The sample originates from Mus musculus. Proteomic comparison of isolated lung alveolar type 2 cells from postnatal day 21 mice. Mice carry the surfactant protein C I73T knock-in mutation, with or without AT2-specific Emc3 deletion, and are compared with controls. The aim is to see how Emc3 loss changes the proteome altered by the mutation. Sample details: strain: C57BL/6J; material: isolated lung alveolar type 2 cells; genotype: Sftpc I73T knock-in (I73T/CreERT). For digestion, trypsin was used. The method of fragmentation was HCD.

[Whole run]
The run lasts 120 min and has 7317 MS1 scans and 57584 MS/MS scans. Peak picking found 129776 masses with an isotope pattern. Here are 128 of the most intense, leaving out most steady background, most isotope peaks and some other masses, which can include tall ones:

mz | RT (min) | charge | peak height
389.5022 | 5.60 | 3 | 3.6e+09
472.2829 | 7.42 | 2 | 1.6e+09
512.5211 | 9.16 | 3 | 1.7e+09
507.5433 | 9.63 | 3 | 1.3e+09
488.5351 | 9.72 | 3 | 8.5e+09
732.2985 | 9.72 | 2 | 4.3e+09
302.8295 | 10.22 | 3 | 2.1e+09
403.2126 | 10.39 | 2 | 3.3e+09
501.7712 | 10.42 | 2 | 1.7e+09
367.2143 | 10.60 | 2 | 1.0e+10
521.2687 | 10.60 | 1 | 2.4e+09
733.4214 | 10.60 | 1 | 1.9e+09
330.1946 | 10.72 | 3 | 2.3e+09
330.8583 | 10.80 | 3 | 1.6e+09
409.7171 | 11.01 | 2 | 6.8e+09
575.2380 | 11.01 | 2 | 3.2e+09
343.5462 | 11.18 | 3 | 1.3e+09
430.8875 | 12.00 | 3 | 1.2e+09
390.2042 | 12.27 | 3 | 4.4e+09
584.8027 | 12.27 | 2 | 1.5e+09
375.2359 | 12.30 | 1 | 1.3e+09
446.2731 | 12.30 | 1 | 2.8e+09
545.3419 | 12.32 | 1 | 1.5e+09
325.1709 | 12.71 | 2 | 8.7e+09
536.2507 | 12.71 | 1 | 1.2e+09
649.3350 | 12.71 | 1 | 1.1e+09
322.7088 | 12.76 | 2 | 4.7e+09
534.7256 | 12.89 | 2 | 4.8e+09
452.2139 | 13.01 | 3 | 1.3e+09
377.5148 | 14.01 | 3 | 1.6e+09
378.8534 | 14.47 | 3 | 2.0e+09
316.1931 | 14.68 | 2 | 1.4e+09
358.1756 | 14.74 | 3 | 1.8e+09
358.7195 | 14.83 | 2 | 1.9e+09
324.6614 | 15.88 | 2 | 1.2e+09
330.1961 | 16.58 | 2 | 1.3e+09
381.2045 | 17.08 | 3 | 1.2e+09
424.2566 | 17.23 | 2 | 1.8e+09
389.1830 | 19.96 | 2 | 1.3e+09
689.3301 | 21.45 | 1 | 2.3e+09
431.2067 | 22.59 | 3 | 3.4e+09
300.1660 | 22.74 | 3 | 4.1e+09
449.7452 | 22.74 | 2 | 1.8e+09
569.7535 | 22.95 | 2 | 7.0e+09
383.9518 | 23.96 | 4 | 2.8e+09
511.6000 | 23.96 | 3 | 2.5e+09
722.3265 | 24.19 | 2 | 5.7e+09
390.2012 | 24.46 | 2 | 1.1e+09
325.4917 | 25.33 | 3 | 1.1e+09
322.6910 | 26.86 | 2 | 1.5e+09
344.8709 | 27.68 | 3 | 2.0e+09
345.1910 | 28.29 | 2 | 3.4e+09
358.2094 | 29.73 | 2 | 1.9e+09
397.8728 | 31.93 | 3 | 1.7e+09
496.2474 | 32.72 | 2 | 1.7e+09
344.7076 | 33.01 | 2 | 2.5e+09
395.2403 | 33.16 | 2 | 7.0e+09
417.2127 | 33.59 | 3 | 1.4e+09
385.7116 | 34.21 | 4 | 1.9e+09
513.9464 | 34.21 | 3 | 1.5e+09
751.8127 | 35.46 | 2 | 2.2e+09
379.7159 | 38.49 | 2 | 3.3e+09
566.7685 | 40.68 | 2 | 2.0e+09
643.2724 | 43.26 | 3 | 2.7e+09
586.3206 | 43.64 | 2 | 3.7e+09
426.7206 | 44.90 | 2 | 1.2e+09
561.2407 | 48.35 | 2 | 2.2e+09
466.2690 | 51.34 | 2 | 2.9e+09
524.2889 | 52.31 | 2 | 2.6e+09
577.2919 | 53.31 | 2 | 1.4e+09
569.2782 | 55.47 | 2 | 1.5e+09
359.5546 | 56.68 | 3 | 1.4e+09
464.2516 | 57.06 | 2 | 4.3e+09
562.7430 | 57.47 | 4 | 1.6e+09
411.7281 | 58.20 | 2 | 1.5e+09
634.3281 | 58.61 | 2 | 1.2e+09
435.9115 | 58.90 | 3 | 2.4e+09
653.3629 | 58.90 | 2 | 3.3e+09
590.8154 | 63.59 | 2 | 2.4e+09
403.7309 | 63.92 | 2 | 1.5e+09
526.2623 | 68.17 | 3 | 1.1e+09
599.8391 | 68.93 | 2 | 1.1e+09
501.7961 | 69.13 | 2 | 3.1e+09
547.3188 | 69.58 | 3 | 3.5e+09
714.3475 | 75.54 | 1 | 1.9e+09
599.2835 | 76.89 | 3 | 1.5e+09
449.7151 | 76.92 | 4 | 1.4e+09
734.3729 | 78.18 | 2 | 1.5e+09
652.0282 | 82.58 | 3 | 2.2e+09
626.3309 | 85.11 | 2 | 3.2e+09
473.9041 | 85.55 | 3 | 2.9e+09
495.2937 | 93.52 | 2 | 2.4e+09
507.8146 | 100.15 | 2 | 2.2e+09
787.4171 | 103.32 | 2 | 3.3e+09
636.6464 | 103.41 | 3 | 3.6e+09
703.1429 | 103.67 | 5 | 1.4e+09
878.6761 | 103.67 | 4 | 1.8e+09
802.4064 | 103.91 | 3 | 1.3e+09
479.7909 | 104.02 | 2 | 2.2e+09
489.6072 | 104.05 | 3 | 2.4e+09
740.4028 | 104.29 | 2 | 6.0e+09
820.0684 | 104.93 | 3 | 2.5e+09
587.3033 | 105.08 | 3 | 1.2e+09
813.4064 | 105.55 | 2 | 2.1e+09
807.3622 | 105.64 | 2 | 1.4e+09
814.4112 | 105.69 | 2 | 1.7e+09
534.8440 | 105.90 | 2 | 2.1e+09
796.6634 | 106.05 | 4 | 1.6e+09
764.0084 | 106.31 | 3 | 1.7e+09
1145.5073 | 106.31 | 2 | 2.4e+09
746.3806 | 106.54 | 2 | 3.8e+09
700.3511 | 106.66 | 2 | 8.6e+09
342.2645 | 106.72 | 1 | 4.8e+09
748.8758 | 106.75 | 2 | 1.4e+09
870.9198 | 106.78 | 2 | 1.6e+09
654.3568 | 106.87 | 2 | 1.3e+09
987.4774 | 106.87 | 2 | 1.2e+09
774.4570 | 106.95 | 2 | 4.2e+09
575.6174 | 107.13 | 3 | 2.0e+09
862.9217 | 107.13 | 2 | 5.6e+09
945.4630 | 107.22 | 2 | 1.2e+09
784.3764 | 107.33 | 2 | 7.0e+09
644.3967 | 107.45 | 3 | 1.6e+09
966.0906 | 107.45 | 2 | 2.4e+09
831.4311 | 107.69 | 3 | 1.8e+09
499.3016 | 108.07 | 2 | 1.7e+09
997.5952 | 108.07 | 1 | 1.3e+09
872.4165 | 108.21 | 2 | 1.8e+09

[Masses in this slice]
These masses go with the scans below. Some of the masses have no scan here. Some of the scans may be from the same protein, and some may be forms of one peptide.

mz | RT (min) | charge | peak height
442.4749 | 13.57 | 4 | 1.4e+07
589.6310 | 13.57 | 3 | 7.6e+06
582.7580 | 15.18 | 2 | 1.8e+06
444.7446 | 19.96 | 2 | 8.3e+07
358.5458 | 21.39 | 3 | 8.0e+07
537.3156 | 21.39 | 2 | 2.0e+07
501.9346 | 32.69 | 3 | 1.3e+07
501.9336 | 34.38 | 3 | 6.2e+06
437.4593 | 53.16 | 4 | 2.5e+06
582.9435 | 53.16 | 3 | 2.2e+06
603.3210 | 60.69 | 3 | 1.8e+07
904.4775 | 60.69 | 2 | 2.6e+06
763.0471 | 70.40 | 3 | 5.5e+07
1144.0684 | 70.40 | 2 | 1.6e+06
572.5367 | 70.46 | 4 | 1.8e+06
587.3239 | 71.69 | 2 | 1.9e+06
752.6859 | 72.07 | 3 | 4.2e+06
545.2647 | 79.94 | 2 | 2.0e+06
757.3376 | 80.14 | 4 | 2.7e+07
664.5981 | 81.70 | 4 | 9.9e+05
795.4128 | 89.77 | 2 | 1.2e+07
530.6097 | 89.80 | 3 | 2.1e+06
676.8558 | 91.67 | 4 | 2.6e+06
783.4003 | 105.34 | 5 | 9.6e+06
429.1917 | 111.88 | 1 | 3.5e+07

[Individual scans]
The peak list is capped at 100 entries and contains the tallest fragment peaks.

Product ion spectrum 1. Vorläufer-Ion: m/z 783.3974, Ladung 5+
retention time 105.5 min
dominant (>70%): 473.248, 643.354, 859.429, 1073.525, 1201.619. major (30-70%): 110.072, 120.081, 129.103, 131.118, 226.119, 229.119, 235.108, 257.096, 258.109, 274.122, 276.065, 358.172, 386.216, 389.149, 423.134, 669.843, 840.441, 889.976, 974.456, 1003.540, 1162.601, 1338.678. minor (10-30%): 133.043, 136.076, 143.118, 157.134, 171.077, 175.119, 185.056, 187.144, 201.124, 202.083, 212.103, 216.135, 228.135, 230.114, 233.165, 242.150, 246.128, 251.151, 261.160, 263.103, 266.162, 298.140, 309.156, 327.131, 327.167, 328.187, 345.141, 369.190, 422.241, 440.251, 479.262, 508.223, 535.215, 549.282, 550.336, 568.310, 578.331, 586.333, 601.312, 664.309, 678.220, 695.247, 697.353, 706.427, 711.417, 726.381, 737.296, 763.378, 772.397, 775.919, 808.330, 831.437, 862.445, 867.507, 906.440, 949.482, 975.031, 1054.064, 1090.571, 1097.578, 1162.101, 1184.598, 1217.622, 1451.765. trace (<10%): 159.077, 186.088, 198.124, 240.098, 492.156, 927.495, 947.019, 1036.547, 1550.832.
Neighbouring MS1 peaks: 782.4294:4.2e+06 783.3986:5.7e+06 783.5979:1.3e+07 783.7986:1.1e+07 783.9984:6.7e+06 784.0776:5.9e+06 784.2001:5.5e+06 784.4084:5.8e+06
Best hit: IC[Carbamidomethyl]DFSNASKPQTIQESTGGIVEVLHKVDSEGISPNR
ID confidence: 0.99
Labelled peaks:
- y1, 175.119
- y3, 386.216
- y4, 473.248
- y5, 586.333
- y6, 643.354
- y7, 772.397
- y8, 859.429
- y9, 974.456
- y10, 1073.525
- y11, 1201.619
- y11++, 601.312
- y12, 1338.678
- y12++, 669.843
- y13, 1451.765
- y13++, 726.381
- y14, 1550.832
- y14++, 775.919
- y15++, 840.441
- y16++, 889.976
- y18++, 975.031
- y19++, 1003.540
- y20++, 1054.064
- y21++, 1097.578
- y22++, 1162.101
- b2, 274.122
- b3, 389.149
- b6, 737.296
- b7, 808.330
- y3-NH3, 369.190
- y11-NH3, 1184.598
- y15-H2O++, 831.437
- y23-NH3++, 1217.622
- a2, 246.128
- internal AS, 159.077
- internal NA, 186.088
- internal PQ-CO, 198.124
- internal IS, 201.124
- internal SN, 202.083
- internal PN, 212.103
- internal SK, 216.135
- internal PQ, 226.119
- internal GGI, 228.135
- internal VE, 229.119
- internal QT, 230.114
- internal FS, 235.108
- internal QE-H2O, 240.098
- internal IQ, 242.150
- internal LH, 251.151
- internal QE, 258.109
- internal DF, 263.103
- internal HK, 266.162
- internal C[Carbamidomethyl]D, 276.065
- internal PQT-H2O, 309.156
- internal QES-H2O, 327.131
- internal PQT, 327.167
- internal VEV, 328.187
- internal QES, 345.141
- internal C[Carbamidomethyl]DF, 423.134
- internal PQTI, 440.251
- internal EVLH, 479.262
- internal PQTIQ, 568.310
- internal PQTIQE, 697.353
- imm. H, 110.072
- imm. F, 120.081
- imm. C(cam), 133.043
- y22++ M+1, 1162.601

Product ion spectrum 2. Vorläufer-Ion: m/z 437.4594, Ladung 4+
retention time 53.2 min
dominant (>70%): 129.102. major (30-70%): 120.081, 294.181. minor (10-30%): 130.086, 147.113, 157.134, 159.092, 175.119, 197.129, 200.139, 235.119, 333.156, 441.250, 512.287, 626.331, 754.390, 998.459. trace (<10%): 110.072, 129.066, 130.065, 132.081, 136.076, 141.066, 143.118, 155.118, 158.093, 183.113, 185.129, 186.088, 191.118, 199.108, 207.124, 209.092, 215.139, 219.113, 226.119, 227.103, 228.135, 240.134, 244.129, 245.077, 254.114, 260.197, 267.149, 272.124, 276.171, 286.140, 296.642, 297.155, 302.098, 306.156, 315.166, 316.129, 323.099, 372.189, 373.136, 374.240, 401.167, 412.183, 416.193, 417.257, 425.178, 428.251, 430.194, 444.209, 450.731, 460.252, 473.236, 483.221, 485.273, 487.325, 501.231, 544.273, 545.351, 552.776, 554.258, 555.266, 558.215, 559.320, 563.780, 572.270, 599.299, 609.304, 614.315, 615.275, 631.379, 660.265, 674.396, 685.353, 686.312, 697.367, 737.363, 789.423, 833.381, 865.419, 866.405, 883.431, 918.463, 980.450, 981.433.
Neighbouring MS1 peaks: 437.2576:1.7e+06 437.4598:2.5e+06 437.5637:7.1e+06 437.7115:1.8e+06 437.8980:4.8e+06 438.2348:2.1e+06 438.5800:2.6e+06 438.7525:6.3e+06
Best hit: DGIEPMWEDEKNKR
ID confidence: 0.90
Labelled peaks:
- y1, 175.119
- y3, 417.257
- y4, 545.351
- y5, 674.396
- y6, 789.423
- y7, 918.463
- y8++, 552.776
- b3, 286.140
- y1-NH3, 158.093
- y7-H2O++, 450.731
- imm. W, 159.092
Likely also present: IAKDEGANAFFK, 3+, precursor 437.56. Ions: y1 147.113, b2 185.129, y2 294.181, b4 428.251, y3 441.250, y4 512.287, b6 614.315, y5 626.331, b7 685.353, y6 697.367, y7 754.390, y8 883.431, y9 998.459

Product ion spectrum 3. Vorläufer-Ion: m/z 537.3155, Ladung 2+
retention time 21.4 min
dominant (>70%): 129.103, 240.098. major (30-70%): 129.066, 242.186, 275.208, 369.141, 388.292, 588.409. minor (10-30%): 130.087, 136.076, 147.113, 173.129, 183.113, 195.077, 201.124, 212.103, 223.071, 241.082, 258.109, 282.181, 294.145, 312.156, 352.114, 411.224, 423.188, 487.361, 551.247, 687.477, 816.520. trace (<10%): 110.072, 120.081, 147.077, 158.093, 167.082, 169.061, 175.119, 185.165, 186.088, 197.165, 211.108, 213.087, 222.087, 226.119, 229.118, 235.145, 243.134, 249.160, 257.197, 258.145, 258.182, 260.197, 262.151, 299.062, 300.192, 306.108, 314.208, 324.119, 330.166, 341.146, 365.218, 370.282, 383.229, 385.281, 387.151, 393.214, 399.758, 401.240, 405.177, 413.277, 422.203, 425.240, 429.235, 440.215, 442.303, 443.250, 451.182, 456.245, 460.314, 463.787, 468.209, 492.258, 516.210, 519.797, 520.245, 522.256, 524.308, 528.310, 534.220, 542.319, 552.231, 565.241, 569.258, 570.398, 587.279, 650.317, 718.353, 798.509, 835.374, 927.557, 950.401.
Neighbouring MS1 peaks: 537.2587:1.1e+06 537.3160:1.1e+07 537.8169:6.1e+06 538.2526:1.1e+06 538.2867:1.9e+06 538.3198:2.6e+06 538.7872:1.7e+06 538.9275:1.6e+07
Best hit: EQEVTVLKK
ID confidence: 0.99
Labelled peaks:
- y1, 147.113
- y2, 275.208
- y3, 388.292
- y4, 487.361
- y5, 588.409
- y6, 687.477
- y7, 816.520
- b2, 258.109
- b3, 387.151
- y1-H2O, 129.103
- y1-NH3, 130.087
- y2-H2O, 257.197
- y2-NH3, 258.182
- y3-H2O, 370.282
- y5-H2O, 570.398
- y7-H2O, 798.509
- y7-H2O++, 399.758
- y8-NH3, 927.557
- y8-H2O++, 463.787
- b2-H2O, 240.098
- b2-NH3, 241.082
- b3-H2O, 369.141
- b4-H2O, 468.209
- b5-H2O, 569.258
- precursor-H2O++, 528.310
- internal VTV-H2O, 282.181
- internal VTV, 300.192
- internal EVT-H2O, 312.156
- internal TVL, 314.208
- internal EVT, 330.166
- internal VTVL, 413.277
- internal EVTV, 429.235
- internal TVLK, 442.303

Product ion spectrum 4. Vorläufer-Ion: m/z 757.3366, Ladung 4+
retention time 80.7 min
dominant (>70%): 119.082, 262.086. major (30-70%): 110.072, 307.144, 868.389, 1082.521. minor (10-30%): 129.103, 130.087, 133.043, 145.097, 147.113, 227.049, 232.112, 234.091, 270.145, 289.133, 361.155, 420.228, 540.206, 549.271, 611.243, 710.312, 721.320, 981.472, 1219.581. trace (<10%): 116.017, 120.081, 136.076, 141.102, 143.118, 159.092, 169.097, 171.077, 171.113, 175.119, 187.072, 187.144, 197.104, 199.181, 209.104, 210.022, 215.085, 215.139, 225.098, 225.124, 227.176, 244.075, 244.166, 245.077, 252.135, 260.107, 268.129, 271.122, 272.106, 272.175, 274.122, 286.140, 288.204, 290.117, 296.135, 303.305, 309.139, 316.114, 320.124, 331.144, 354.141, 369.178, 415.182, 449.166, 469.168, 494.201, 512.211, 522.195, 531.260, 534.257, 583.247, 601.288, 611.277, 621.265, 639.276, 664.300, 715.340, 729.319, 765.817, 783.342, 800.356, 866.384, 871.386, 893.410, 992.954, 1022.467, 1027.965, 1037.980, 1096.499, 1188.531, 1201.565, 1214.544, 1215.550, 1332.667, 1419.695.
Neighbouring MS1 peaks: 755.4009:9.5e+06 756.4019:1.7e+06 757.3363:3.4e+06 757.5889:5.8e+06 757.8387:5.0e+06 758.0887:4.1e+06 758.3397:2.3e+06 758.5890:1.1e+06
Best hit: not identified

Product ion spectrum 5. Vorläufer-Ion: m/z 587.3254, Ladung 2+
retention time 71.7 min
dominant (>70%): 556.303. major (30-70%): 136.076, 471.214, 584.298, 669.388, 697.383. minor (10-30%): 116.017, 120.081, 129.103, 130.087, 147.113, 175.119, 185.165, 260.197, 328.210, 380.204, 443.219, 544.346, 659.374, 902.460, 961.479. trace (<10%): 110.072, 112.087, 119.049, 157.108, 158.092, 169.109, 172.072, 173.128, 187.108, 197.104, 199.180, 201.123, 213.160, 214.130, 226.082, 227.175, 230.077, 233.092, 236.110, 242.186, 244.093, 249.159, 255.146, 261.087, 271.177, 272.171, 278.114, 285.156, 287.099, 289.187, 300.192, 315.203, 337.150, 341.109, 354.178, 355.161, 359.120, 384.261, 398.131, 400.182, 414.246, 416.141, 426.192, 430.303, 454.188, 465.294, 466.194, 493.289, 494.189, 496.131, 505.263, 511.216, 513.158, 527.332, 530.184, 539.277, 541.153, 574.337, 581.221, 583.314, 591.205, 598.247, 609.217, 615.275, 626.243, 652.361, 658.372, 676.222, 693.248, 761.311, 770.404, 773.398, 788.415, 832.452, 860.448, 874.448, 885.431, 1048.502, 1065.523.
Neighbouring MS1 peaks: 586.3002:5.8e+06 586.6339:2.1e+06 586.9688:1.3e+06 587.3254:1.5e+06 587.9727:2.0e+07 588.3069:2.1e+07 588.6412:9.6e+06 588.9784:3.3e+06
Best hit: VLSTDMLAAPR
ID confidence: 0.90
Labelled peaks:
- y1, 175.119
- y2, 272.171
- y4, 414.246
- y5, 527.332
- y6, 658.372
- y7, 773.398
- y8, 874.448
- y9, 961.479
- b2, 213.160
- b3, 300.192
- b9, 902.460
- y1-H2O, 157.108
- y1-NH3, 158.092
- y2-NH3, 255.146
- a2, 185.165
- imm. R-NH3, 112.087
Likely also present: RGPC[Carbamidomethyl]IIYNEDNGIIK, 3+, precursor 587.97. Ions: y1 147.113, b2 214.130, y2 260.197, y4 430.303, b4 471.214, y5 544.346, b5 584.298, y6 659.374, b6 697.383, y7 788.415, b7 860.448, y9 1065.523

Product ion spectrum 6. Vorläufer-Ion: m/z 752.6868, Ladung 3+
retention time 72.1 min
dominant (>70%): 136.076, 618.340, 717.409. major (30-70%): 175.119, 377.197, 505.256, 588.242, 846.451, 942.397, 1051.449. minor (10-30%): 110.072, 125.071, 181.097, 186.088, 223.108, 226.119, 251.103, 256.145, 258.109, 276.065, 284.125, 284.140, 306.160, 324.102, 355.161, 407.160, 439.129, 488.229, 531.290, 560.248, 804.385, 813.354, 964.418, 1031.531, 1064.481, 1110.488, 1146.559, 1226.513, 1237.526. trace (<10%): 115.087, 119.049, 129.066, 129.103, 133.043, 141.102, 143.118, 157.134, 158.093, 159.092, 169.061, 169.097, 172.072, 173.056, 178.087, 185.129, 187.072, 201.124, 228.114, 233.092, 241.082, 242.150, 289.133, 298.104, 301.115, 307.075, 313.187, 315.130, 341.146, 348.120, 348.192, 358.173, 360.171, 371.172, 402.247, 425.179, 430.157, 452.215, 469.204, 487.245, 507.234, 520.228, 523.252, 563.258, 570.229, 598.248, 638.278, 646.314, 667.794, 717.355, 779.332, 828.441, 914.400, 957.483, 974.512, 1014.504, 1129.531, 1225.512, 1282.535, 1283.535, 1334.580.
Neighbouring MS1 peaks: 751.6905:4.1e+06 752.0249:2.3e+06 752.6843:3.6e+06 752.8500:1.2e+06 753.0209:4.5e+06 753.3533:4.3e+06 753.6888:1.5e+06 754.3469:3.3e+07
Best hit: YSEAHPQEPADGQEVLQAMR
ID confidence: 0.99
Labelled peaks:
- y1, 175.119
- y2, 306.160
- y3, 377.197
- y4, 505.256
- y5, 618.340
- y6, 717.409
- y7, 846.451
- y8, 974.512
- y9, 1031.531
- y10, 1146.559
- b2, 251.103
- b5, 588.242
- b7, 813.354
- b8, 942.397
- b9++, 520.228
- b10, 1110.488
- b11, 1225.512
- b12, 1282.535
- y1-NH3, 158.093
- y2-NH3, 289.133
- y3-NH3, 360.171
- y4-H2O, 487.245
- y4-NH3, 488.229
- y7-H2O, 828.441
- y8-NH3, 957.483
- y9-NH3, 1014.504
- y10-NH3, 1129.531
- b2-H2O, 233.092
- b5-H2O, 570.229
- a2, 223.108
- a5, 560.248
- a8, 914.400
- internal PA-CO, 141.102
- internal PA, 169.097
- internal DG, 173.056
- internal GQ, 186.088
- internal AD, 187.072
- internal PQ, 226.119
- internal LQ, 242.150
- internal QE, 258.109
- internal PAD, 284.125
- internal DGQ, 301.115
- internal LQA, 313.187
- internal GQE, 315.130
- internal PADG, 341.146
- internal PQE, 355.161
- internal SEAH, 425.179
- internal DGQE, 430.157
- internal PQEP, 452.215
- internal PADGQ, 469.204
- internal PQEPA, 523.252
- internal PADGQE, 598.248
- internal PQEPAD, 638.278
- imm. H, 110.072
- imm. Y, 136.076
- b11 M+1, 1226.513
- b12 M+1, 1283.535
Likely also present: GLPWSC[Carbamidomethyl]SADEVQR, 2+, precursor 752.85. Ions: y3 402.247, y4 531.290, y5 646.314, y6 717.355, y7 804.385, y8 964.418, y9 1051.449, y10 1237.526, y11 1334.580

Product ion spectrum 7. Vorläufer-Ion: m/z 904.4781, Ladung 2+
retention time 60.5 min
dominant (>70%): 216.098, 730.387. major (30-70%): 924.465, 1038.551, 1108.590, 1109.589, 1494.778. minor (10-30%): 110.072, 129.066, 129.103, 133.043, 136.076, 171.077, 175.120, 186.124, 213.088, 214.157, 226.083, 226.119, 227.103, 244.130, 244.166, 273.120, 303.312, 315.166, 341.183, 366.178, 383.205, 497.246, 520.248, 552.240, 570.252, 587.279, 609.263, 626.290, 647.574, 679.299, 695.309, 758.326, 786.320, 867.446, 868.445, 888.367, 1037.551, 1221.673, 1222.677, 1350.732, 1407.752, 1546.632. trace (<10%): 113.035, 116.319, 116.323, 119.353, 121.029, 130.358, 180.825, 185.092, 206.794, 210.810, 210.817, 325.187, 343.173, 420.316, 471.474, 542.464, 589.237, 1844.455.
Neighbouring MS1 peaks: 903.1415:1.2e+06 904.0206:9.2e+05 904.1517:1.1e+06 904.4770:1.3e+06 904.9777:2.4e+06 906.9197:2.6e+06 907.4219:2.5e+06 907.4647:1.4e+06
Best hit: TNVSGGAIALGHPLGGSGSR
ID confidence: 0.99
Labelled peaks:
- y1, 175.120
- y6, 520.248
- y8, 730.387
- y9, 867.446
- y10, 924.465
- y11, 1037.551
- y12, 1108.590
- y13, 1221.673
- b2, 216.098
- b3, 315.166
- b7, 587.279
- b7-NH3, 570.252
- internal VSG-H2O, 226.119
- internal VSG, 244.130
- internal SGGA, 273.120
- internal PLGG, 325.187
- imm. H, 110.072
- y9 M+1, 868.445
- y13 M+1, 1222.677

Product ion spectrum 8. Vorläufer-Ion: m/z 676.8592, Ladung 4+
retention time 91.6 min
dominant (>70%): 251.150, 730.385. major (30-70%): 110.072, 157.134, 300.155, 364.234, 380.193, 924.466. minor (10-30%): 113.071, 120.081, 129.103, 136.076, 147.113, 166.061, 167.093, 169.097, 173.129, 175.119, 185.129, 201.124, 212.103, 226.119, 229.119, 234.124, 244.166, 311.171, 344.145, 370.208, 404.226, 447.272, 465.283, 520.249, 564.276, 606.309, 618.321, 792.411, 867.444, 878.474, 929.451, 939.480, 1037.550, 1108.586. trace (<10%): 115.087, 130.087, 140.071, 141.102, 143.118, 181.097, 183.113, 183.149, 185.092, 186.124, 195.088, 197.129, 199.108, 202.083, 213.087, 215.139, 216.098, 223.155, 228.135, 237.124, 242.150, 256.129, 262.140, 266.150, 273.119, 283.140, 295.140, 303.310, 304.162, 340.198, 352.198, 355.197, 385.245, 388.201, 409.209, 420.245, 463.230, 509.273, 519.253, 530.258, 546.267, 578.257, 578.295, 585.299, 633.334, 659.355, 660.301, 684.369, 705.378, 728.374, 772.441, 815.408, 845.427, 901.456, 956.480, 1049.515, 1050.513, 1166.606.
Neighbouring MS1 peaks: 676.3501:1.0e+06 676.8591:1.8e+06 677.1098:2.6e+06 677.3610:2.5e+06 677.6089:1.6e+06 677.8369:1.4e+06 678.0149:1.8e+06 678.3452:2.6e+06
Against scan 7, the neutral mass is about 896.47 Da heavier. The peaks in common include scan 7's y1, y6, y8, y9, y10, y11 and y12.
Best hit: ALDLDPSK[Carbamidomethyl]TNVSGGAIALGHPLGGSGSR
ID confidence: 0.65
Not ruled out: ALDLD[Carbamidomethyl]PSKTNVSGGAIALGHPLGGSGSR, probability 0.10
Labelled peaks under the best match:
- y1, 175.119
- y5, 463.230
- y6, 520.249
- y7, 633.334
- y8, 730.385
- y9, 867.444
- y10, 924.466
- y11, 1037.550
- y12, 1108.586
- b2, 185.129
- b3, 300.155
- a2, 157.134
- internal SGG, 202.083
- internal LGG, 228.135
- internal GAI, 242.150
- internal SGGA, 273.119
- internal DLD, 344.145
- internal PSK[Carbamidomethyl]-H2O, 352.198
- internal PSK[Carbamidomethyl], 370.208
- internal PSK[Carbamidomethyl]TN, 585.299
- internal PSK[Carbamidomethyl]TNV, 684.369
- imm. H, 110.072

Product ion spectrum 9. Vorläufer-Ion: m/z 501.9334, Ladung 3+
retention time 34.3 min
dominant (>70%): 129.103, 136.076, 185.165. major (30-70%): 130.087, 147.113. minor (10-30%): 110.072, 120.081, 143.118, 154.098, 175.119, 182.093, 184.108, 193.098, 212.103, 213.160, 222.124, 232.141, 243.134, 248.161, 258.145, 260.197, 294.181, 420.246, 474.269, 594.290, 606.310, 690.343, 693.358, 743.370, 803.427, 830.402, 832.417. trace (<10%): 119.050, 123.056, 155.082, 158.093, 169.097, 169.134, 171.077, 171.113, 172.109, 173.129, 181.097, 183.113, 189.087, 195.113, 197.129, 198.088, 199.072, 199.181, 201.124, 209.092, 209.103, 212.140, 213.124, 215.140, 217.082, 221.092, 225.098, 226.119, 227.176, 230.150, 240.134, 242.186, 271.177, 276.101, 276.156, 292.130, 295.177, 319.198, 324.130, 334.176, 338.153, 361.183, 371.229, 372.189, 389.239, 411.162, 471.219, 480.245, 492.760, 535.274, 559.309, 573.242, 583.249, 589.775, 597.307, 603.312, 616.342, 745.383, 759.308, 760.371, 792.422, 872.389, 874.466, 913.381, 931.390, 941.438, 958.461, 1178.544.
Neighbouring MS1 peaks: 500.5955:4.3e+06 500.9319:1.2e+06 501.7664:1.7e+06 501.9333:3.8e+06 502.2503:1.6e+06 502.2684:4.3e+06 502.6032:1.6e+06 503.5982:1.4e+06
Best hit: IVIGYQSHADTATK
ID confidence: 0.99
Labelled peaks:
- y1, 147.113
- y2, 248.161
- y3, 319.198
- y4, 420.246
- y5, 535.274
- y6, 606.310
- y7, 743.370
- y7++, 372.189
- y8, 830.402
- y9, 958.461
- y11, 1178.544
- y11++, 589.775
- b2, 213.160
- y1-H2O, 129.103
- y1-NH3, 130.087
- y2-H2O, 230.150
- y9-NH3, 941.438
- y9-NH3++, 471.219
- a2, 185.165
- internal HAD, 324.130
- internal IGY, 334.176
- internal SHAD, 411.162
- imm. H, 110.072
- imm. Y, 136.076

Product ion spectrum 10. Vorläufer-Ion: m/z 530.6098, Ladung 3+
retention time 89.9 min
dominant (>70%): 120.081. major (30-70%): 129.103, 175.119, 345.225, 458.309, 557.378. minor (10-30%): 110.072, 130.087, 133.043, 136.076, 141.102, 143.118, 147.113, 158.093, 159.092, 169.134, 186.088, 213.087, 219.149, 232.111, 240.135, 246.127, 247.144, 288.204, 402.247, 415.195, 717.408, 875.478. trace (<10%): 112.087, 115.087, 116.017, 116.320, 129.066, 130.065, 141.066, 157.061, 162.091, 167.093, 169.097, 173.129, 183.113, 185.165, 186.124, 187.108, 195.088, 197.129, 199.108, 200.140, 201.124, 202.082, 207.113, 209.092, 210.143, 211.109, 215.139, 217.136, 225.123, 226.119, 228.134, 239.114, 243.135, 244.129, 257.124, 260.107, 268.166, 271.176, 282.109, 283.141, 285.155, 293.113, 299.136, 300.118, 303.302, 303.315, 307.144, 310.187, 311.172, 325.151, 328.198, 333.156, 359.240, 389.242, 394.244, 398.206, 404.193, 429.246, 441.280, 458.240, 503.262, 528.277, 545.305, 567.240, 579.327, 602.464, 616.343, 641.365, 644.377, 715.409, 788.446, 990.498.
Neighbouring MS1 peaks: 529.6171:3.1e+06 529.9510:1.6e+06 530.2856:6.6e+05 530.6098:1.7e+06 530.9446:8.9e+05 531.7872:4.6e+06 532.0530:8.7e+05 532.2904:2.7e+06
Best hit: VFANAPDSAC[Carbamidomethyl]VIGLR
ID confidence: 0.99
Labelled peaks:
- y1, 175.119
- y2, 288.204
- y3, 345.225
- y4, 458.309
- y5, 557.378
- y6, 717.408
- y7, 788.446
- y8, 875.478
- y9, 990.498
- b2, 247.144
- b5, 503.262
- y1-NH3, 158.093
- y2-NH3, 271.176
- y3-NH3, 328.198
- y4-NH3, 441.280
- b4-NH3, 415.195
- a2, 219.149
- internal ANA, 257.124
- internal PDS-H2O, 282.109
- internal NAP, 283.141
- internal PDS, 300.118
- internal FAN, 333.156
- internal FANA, 404.193
- imm. R-NH3, 112.087
- imm. F, 120.081
- imm. C(cam), 133.043

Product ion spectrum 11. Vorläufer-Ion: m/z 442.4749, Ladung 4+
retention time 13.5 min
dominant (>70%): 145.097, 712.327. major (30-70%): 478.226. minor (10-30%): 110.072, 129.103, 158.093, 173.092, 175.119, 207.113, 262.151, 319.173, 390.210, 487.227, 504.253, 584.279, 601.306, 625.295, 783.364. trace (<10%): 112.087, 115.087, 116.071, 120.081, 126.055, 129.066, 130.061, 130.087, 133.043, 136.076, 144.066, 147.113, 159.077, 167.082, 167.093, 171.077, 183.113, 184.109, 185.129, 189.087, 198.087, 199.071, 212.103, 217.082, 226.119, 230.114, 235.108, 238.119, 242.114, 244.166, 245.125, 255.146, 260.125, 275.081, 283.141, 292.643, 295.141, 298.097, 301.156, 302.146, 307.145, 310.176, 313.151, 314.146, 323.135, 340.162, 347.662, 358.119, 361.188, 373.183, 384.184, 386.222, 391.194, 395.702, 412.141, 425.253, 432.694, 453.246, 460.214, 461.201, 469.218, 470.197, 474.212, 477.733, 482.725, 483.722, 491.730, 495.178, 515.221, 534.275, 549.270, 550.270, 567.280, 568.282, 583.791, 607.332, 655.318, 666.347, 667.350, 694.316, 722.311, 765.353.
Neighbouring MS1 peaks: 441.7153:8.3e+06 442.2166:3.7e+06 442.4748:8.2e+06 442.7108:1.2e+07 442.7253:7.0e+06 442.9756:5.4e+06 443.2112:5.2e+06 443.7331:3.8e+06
Best hit: KNNIHC[Carbamidomethyl]NTIAPNAGSR
ID confidence: 0.99
Labelled peaks:
- y1, 175.119
- y2, 262.151
- y3, 319.173
- y4, 390.210
- y5, 504.253
- y6, 601.306
- y6++, 301.156
- b5, 607.332
- b6++, 384.184
- b8++, 491.730
- b10++, 583.791
- y1-NH3, 158.093
- y2-NH3, 245.125
- y3-NH3, 302.146
- y4-NH3, 373.183
- y5-NH3, 487.227
- y6-NH3, 584.279
- y6-NH3++, 292.643
- y7-NH3, 655.318
- b2-NH3, 226.119
- b3-NH3, 340.162
- b4-NH3, 453.246
- b7-NH3++, 432.694
- b8-H2O++, 482.725
- internal APN, 283.141
- internal HC[Carbamidomethyl]N, 412.141
- imm. H, 110.072
- imm. R-NH3, 112.087
- imm. C(cam), 133.043
Likely also present: TASFSESR, 2+, precursor 442.71. Ions: b2 173.092, b3 260.125, y3 391.194, y4 478.226, y5 625.295, y6 712.327, y7 783.364

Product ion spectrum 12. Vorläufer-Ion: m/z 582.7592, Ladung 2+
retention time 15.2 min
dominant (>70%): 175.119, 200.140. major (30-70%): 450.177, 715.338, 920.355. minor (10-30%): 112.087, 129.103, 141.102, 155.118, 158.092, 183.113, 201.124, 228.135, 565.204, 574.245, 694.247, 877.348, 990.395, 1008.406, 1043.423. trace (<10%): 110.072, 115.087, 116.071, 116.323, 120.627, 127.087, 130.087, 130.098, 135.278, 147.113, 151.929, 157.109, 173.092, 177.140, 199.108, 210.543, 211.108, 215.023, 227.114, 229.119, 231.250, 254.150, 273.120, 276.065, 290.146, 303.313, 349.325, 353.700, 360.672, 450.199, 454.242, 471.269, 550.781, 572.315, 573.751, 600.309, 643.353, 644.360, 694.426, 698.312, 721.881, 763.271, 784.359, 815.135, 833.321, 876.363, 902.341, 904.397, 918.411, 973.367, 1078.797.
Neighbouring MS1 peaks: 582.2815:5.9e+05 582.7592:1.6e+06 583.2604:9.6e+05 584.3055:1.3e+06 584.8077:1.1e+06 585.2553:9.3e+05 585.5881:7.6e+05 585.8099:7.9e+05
Best hit: NISREDC[Carbamidomethyl]DR
ID confidence: 0.99
Labelled peaks:
- y1, 175.119
- y2, 290.146
- y3, 450.177
- y4, 565.204
- y5, 694.247
- b2, 228.135
- b4, 471.269
- b5, 600.309
- b6, 715.338
- b8, 990.395
- y1-H2O, 157.109
- y1-NH3, 158.092
- y2-NH3, 273.120
- y6-NH3, 833.321
- y7-NH3, 920.355
- b2-NH3, 211.108
- b4-NH3, 454.242
- b6-NH3, 698.312
- b8-NH3, 973.367
- a2, 200.140
- a5, 572.315
- precursor-H2O++, 573.751
- precursor-NH3++, 574.245
- internal IS-H2O, 183.113
- internal IS, 201.124
- internal DC[Carbamidomethyl], 276.065
- imm. R-NH3, 112.087

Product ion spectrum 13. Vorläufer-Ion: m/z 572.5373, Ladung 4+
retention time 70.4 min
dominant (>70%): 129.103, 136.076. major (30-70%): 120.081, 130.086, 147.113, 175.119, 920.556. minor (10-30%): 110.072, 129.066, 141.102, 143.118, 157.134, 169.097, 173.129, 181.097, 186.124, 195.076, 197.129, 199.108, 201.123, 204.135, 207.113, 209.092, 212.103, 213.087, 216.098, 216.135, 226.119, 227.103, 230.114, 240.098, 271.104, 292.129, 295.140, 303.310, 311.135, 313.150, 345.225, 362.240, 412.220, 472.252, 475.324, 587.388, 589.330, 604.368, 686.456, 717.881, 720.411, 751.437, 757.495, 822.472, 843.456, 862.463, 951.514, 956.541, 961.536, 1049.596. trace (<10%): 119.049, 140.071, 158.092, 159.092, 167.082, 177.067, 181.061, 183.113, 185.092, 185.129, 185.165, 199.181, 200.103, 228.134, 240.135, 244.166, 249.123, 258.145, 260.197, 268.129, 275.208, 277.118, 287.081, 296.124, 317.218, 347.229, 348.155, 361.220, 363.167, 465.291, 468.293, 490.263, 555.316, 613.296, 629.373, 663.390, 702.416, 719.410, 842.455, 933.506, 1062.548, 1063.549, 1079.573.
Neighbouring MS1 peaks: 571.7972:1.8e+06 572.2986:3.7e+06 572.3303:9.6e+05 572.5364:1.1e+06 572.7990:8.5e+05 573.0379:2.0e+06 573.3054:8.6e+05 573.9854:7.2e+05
Best hit: QTTVSNSQQAYQEAFEISKK
ID confidence: 0.99
Labelled peaks:
- y1, 147.113
- y2, 275.208
- y3, 362.240
- y4, 475.324
- y5, 604.368
- y6, 751.437
- y7, 822.472
- y8, 951.514
- y9, 1079.573
- b2, 230.114
- y1-H2O, 129.103
- y1-NH3, 130.086
- y8-H2O, 933.506
- y9-NH3, 1062.548
- b2-H2O, 212.103
- b2-NH3, 213.087
- b3-H2O, 313.150
- b4-H2O, 412.220
- b6-H2O, 613.296
- internal EAF, 348.155
- internal QAY, 363.167
- imm. F, 120.081
- imm. Y, 136.076
- y9-NH3 M+1, 1063.549

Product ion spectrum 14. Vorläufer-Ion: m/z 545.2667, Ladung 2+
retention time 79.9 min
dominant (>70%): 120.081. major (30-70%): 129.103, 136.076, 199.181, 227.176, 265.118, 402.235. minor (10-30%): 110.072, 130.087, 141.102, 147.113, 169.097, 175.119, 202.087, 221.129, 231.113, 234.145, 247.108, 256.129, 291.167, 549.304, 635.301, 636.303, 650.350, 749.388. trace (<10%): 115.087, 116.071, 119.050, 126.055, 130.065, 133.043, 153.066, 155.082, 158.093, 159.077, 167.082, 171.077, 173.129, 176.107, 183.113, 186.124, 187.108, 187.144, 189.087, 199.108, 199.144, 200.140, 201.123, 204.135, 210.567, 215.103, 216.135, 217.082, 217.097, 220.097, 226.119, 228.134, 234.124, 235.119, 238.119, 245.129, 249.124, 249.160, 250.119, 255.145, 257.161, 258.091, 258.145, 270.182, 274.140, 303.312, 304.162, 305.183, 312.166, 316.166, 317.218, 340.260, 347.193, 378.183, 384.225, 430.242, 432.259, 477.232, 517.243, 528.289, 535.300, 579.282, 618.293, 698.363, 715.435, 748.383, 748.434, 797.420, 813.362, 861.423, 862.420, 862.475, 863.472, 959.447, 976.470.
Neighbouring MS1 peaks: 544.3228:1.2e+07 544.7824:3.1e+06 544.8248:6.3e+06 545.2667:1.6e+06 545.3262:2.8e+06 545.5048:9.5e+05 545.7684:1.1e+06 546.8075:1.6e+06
Best hit: EYFTFPASK
ID confidence: 0.99
Labelled peaks:
- y1, 147.113
- y2, 234.145
- y3, 305.183
- y4, 402.235
- y5, 549.304
- y6, 650.350
- y7, 797.420
- y1-H2O, 129.103
- y1-NH3, 130.087
- y2-H2O, 216.135
- y4-H2O, 384.225
- a2, 265.118
- internal PAS-H2O, 238.119
- internal PAS, 256.129
- internal FPA, 316.166
- imm. F, 120.081
- imm. Y, 136.076

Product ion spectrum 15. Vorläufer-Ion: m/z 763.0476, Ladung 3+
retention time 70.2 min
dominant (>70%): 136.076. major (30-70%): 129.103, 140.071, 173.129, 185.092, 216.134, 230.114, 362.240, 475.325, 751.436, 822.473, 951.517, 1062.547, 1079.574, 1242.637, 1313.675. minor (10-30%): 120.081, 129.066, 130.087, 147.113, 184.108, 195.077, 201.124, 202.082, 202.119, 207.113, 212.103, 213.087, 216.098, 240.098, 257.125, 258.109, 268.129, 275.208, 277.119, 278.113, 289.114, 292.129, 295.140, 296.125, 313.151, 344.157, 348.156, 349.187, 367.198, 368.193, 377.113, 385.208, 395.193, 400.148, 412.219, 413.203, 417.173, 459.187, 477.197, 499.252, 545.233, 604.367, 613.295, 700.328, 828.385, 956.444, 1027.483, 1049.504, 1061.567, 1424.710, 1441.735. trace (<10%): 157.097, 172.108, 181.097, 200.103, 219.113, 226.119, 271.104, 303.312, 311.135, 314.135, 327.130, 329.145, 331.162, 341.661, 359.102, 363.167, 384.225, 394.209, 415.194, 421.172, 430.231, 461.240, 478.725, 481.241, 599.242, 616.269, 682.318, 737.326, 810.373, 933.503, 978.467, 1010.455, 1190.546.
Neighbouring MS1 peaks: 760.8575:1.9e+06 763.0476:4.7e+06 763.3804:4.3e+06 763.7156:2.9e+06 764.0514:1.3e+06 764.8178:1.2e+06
Same neutral mass as scan 13, at another charge and at about the same time. Shared peaks include that scan's y2, y3, y4, y5, y6, y7, y8 and y9.
Best hit: QTTVSNSQQAYQEAFEISKK
ID confidence: 0.99
Labelled peaks:
- y1, 147.113
- y2, 275.208
- y3, 362.240
- y4, 475.325
- y5, 604.367
- y6, 751.436
- y7, 822.473
- y8, 951.517
- y9, 1079.574
- y10, 1242.637
- y11, 1313.675
- y12, 1441.735
- b2, 230.114
- b3, 331.162
- b4, 430.231
- y1-H2O, 129.103
- y1-NH3, 130.087
- y8-H2O, 933.503
- y9-H2O, 1061.567
- y9-NH3, 1062.547
- y12-NH3, 1424.710
- b2-H2O, 212.103
- b2-NH3, 213.087
- b3-H2O, 313.151
- b3-NH3, 314.135
- b4-H2O, 412.219
- b4-NH3, 413.203
- b5-H2O, 499.252
- b6-H2O, 613.295
- b7-H2O, 700.328
- b8-H2O, 828.385
- b9-H2O, 956.444
- b10-H2O, 1027.483
- b11-H2O, 1190.546
- a2, 202.119
- internal QA-CO, 172.108
- internal TV-CO, 173.129
- internal QA, 200.103
- internal TV, 201.124
- internal SN, 202.082
- internal SQ, 216.098
- internal SK, 216.134
- internal AF, 219.113
- internal QE-H2O, 240.098
- internal QQ, 257.125
- internal QE, 258.109
- internal SNS-H2O, 271.104
- internal FE, 277.119
- internal SNS, 289.114
- internal YQ, 292.129
- internal QEA-H2O, 311.135
- internal QEA, 329.145
- internal SQQ, 344.157
- internal EAF, 348.156
- internal QAY, 363.167
- internal SQQA, 415.194
- internal SNSQ, 417.173
- internal YQE, 421.172
- internal AFEI, 461.240
- internal EAFE, 477.197
- imm. F, 120.081
- imm. Y, 136.076

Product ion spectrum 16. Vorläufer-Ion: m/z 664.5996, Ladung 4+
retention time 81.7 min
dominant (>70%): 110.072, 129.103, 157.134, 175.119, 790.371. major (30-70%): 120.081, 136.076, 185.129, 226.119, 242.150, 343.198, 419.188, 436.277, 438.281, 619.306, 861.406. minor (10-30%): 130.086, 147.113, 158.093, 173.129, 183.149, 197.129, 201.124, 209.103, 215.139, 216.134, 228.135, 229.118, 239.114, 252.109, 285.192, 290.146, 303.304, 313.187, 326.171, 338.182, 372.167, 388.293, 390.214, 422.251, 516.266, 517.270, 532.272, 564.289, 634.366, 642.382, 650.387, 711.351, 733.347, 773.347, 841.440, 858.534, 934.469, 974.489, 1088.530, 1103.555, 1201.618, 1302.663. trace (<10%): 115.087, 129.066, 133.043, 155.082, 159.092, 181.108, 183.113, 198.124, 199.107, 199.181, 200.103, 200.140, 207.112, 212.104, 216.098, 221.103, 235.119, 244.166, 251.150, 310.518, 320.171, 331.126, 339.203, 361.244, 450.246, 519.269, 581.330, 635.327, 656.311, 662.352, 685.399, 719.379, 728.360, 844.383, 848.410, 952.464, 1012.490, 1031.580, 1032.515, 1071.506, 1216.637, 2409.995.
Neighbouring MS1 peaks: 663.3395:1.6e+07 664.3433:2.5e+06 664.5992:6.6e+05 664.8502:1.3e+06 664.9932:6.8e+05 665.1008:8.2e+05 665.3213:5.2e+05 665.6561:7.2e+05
Best hit: LAGALAHNPNSGLHTINLAGNSLEDR
ID confidence: 0.99
Labelled peaks:
- y1, 175.119
- y2, 290.146
- y3, 419.188
- y4, 532.272
- y5, 619.306
- y6, 733.347
- y7, 790.371
- y8, 861.406
- y9, 974.489
- y10, 1088.530
- y11, 1201.618
- y12, 1302.663
- b2, 185.129
- b3, 242.150
- b4, 313.187
- b7, 634.366
- b12, 1103.555
- b13, 1216.637
- b17++, 841.440
- y1-NH3, 158.093
- y7-NH3, 773.347
- y8-NH3, 844.383
- y10-NH3, 1071.506
- a2, 157.134
- a4, 285.192
- internal AG, 129.066
- internal SL-CO, 173.129
- internal AH-CO, 181.108
- internal SL-H2O, 183.113
- internal TI-H2O, 197.129
- internal AGA, 200.103
- internal IN-CO, 200.140
- internal SL, 201.124
- internal AH, 209.103
- internal NP, 212.104
- internal TI, 215.139
- internal HT-H2O, 221.103
- internal IN, 228.135
- internal HT, 239.114
- internal LH, 251.150
- internal HN, 252.109
- imm. H, 110.072

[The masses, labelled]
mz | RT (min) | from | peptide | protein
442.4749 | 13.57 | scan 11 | KNNIHC[Carbamidomethyl]NTIAPNAGSR | Hsd17b4
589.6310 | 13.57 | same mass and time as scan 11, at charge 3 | KNNIHC[Carbamidomethyl]NTIAPNAGSR | Hsd17b4
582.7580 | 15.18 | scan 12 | NISREDC[Carbamidomethyl]DR | Acaa2
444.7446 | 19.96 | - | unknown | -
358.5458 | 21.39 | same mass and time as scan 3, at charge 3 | EQEVTVLKK | Myh11
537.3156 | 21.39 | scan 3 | EQEVTVLKK | Myh11
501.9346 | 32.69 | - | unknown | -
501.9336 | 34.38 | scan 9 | IVIGYQSHADTATK | Eif4e
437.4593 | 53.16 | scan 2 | DGIEPMWEDEKNKR | Eif4e
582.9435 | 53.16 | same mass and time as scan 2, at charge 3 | DGIEPMWEDEKNKR | Eif4e
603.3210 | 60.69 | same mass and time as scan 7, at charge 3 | TNVSGGAIALGHPLGGSGSR | Acaa2
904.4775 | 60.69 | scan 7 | TNVSGGAIALGHPLGGSGSR | Acaa2
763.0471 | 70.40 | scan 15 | QTTVSNSQQAYQEAFEISKK | Ywhab
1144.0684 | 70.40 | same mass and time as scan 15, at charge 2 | QTTVSNSQQAYQEAFEISKK | Ywhab
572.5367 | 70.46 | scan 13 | QTTVSNSQQAYQEAFEISKK | Ywhab
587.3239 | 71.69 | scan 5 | VLSTDMLAAPR | Ralgapa2
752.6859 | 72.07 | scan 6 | YSEAHPQEPADGQEVLQAMR | Qsox1
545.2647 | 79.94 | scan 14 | EYFTFPASK | Afdn
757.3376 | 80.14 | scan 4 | unknown | -
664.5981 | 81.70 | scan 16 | LAGALAHNPNSGLHTINLAGNSLEDR | Carmil1
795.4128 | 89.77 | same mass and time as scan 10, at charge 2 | VFANAPDSAC[Carbamidomethyl]VIGLR | Pfkl
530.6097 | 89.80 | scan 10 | VFANAPDSAC[Carbamidomethyl]VIGLR | Pfkl
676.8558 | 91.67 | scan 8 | ALDLDPSK[Carbamidomethyl]TNVSGGAIALGHPLGGSGSR (uncertain) | Acaa2, if the peptide is right
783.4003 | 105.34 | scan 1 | IC[Carbamidomethyl]DFSNASKPQTIQESTGGIVEVLHKVDSEGISPNR | Hsd17b4
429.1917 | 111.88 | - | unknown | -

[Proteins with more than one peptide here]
- Scans 1 and 11: 2 peptides of Peroxisomal multifunctional enzyme type 2 (Hsd17b4, P51660). These scans cover residues 184-199 and 276-311 of its 735 residues.
- Scans 2 and 9: 2 peptides of Eukaryotic translation initiation factor 4E (Eif4e, P63073). These scans cover residues 96-109 and 193-206 of its 217 residues.
- Scans 7 and 12: 2 peptides of 3-ketoacyl-CoA thiolase, mitochondrial (Acaa2, Q8BWT1). These scans cover residues 173-181 and 341-360 of its 397 residues. Scan 8 may belong here too.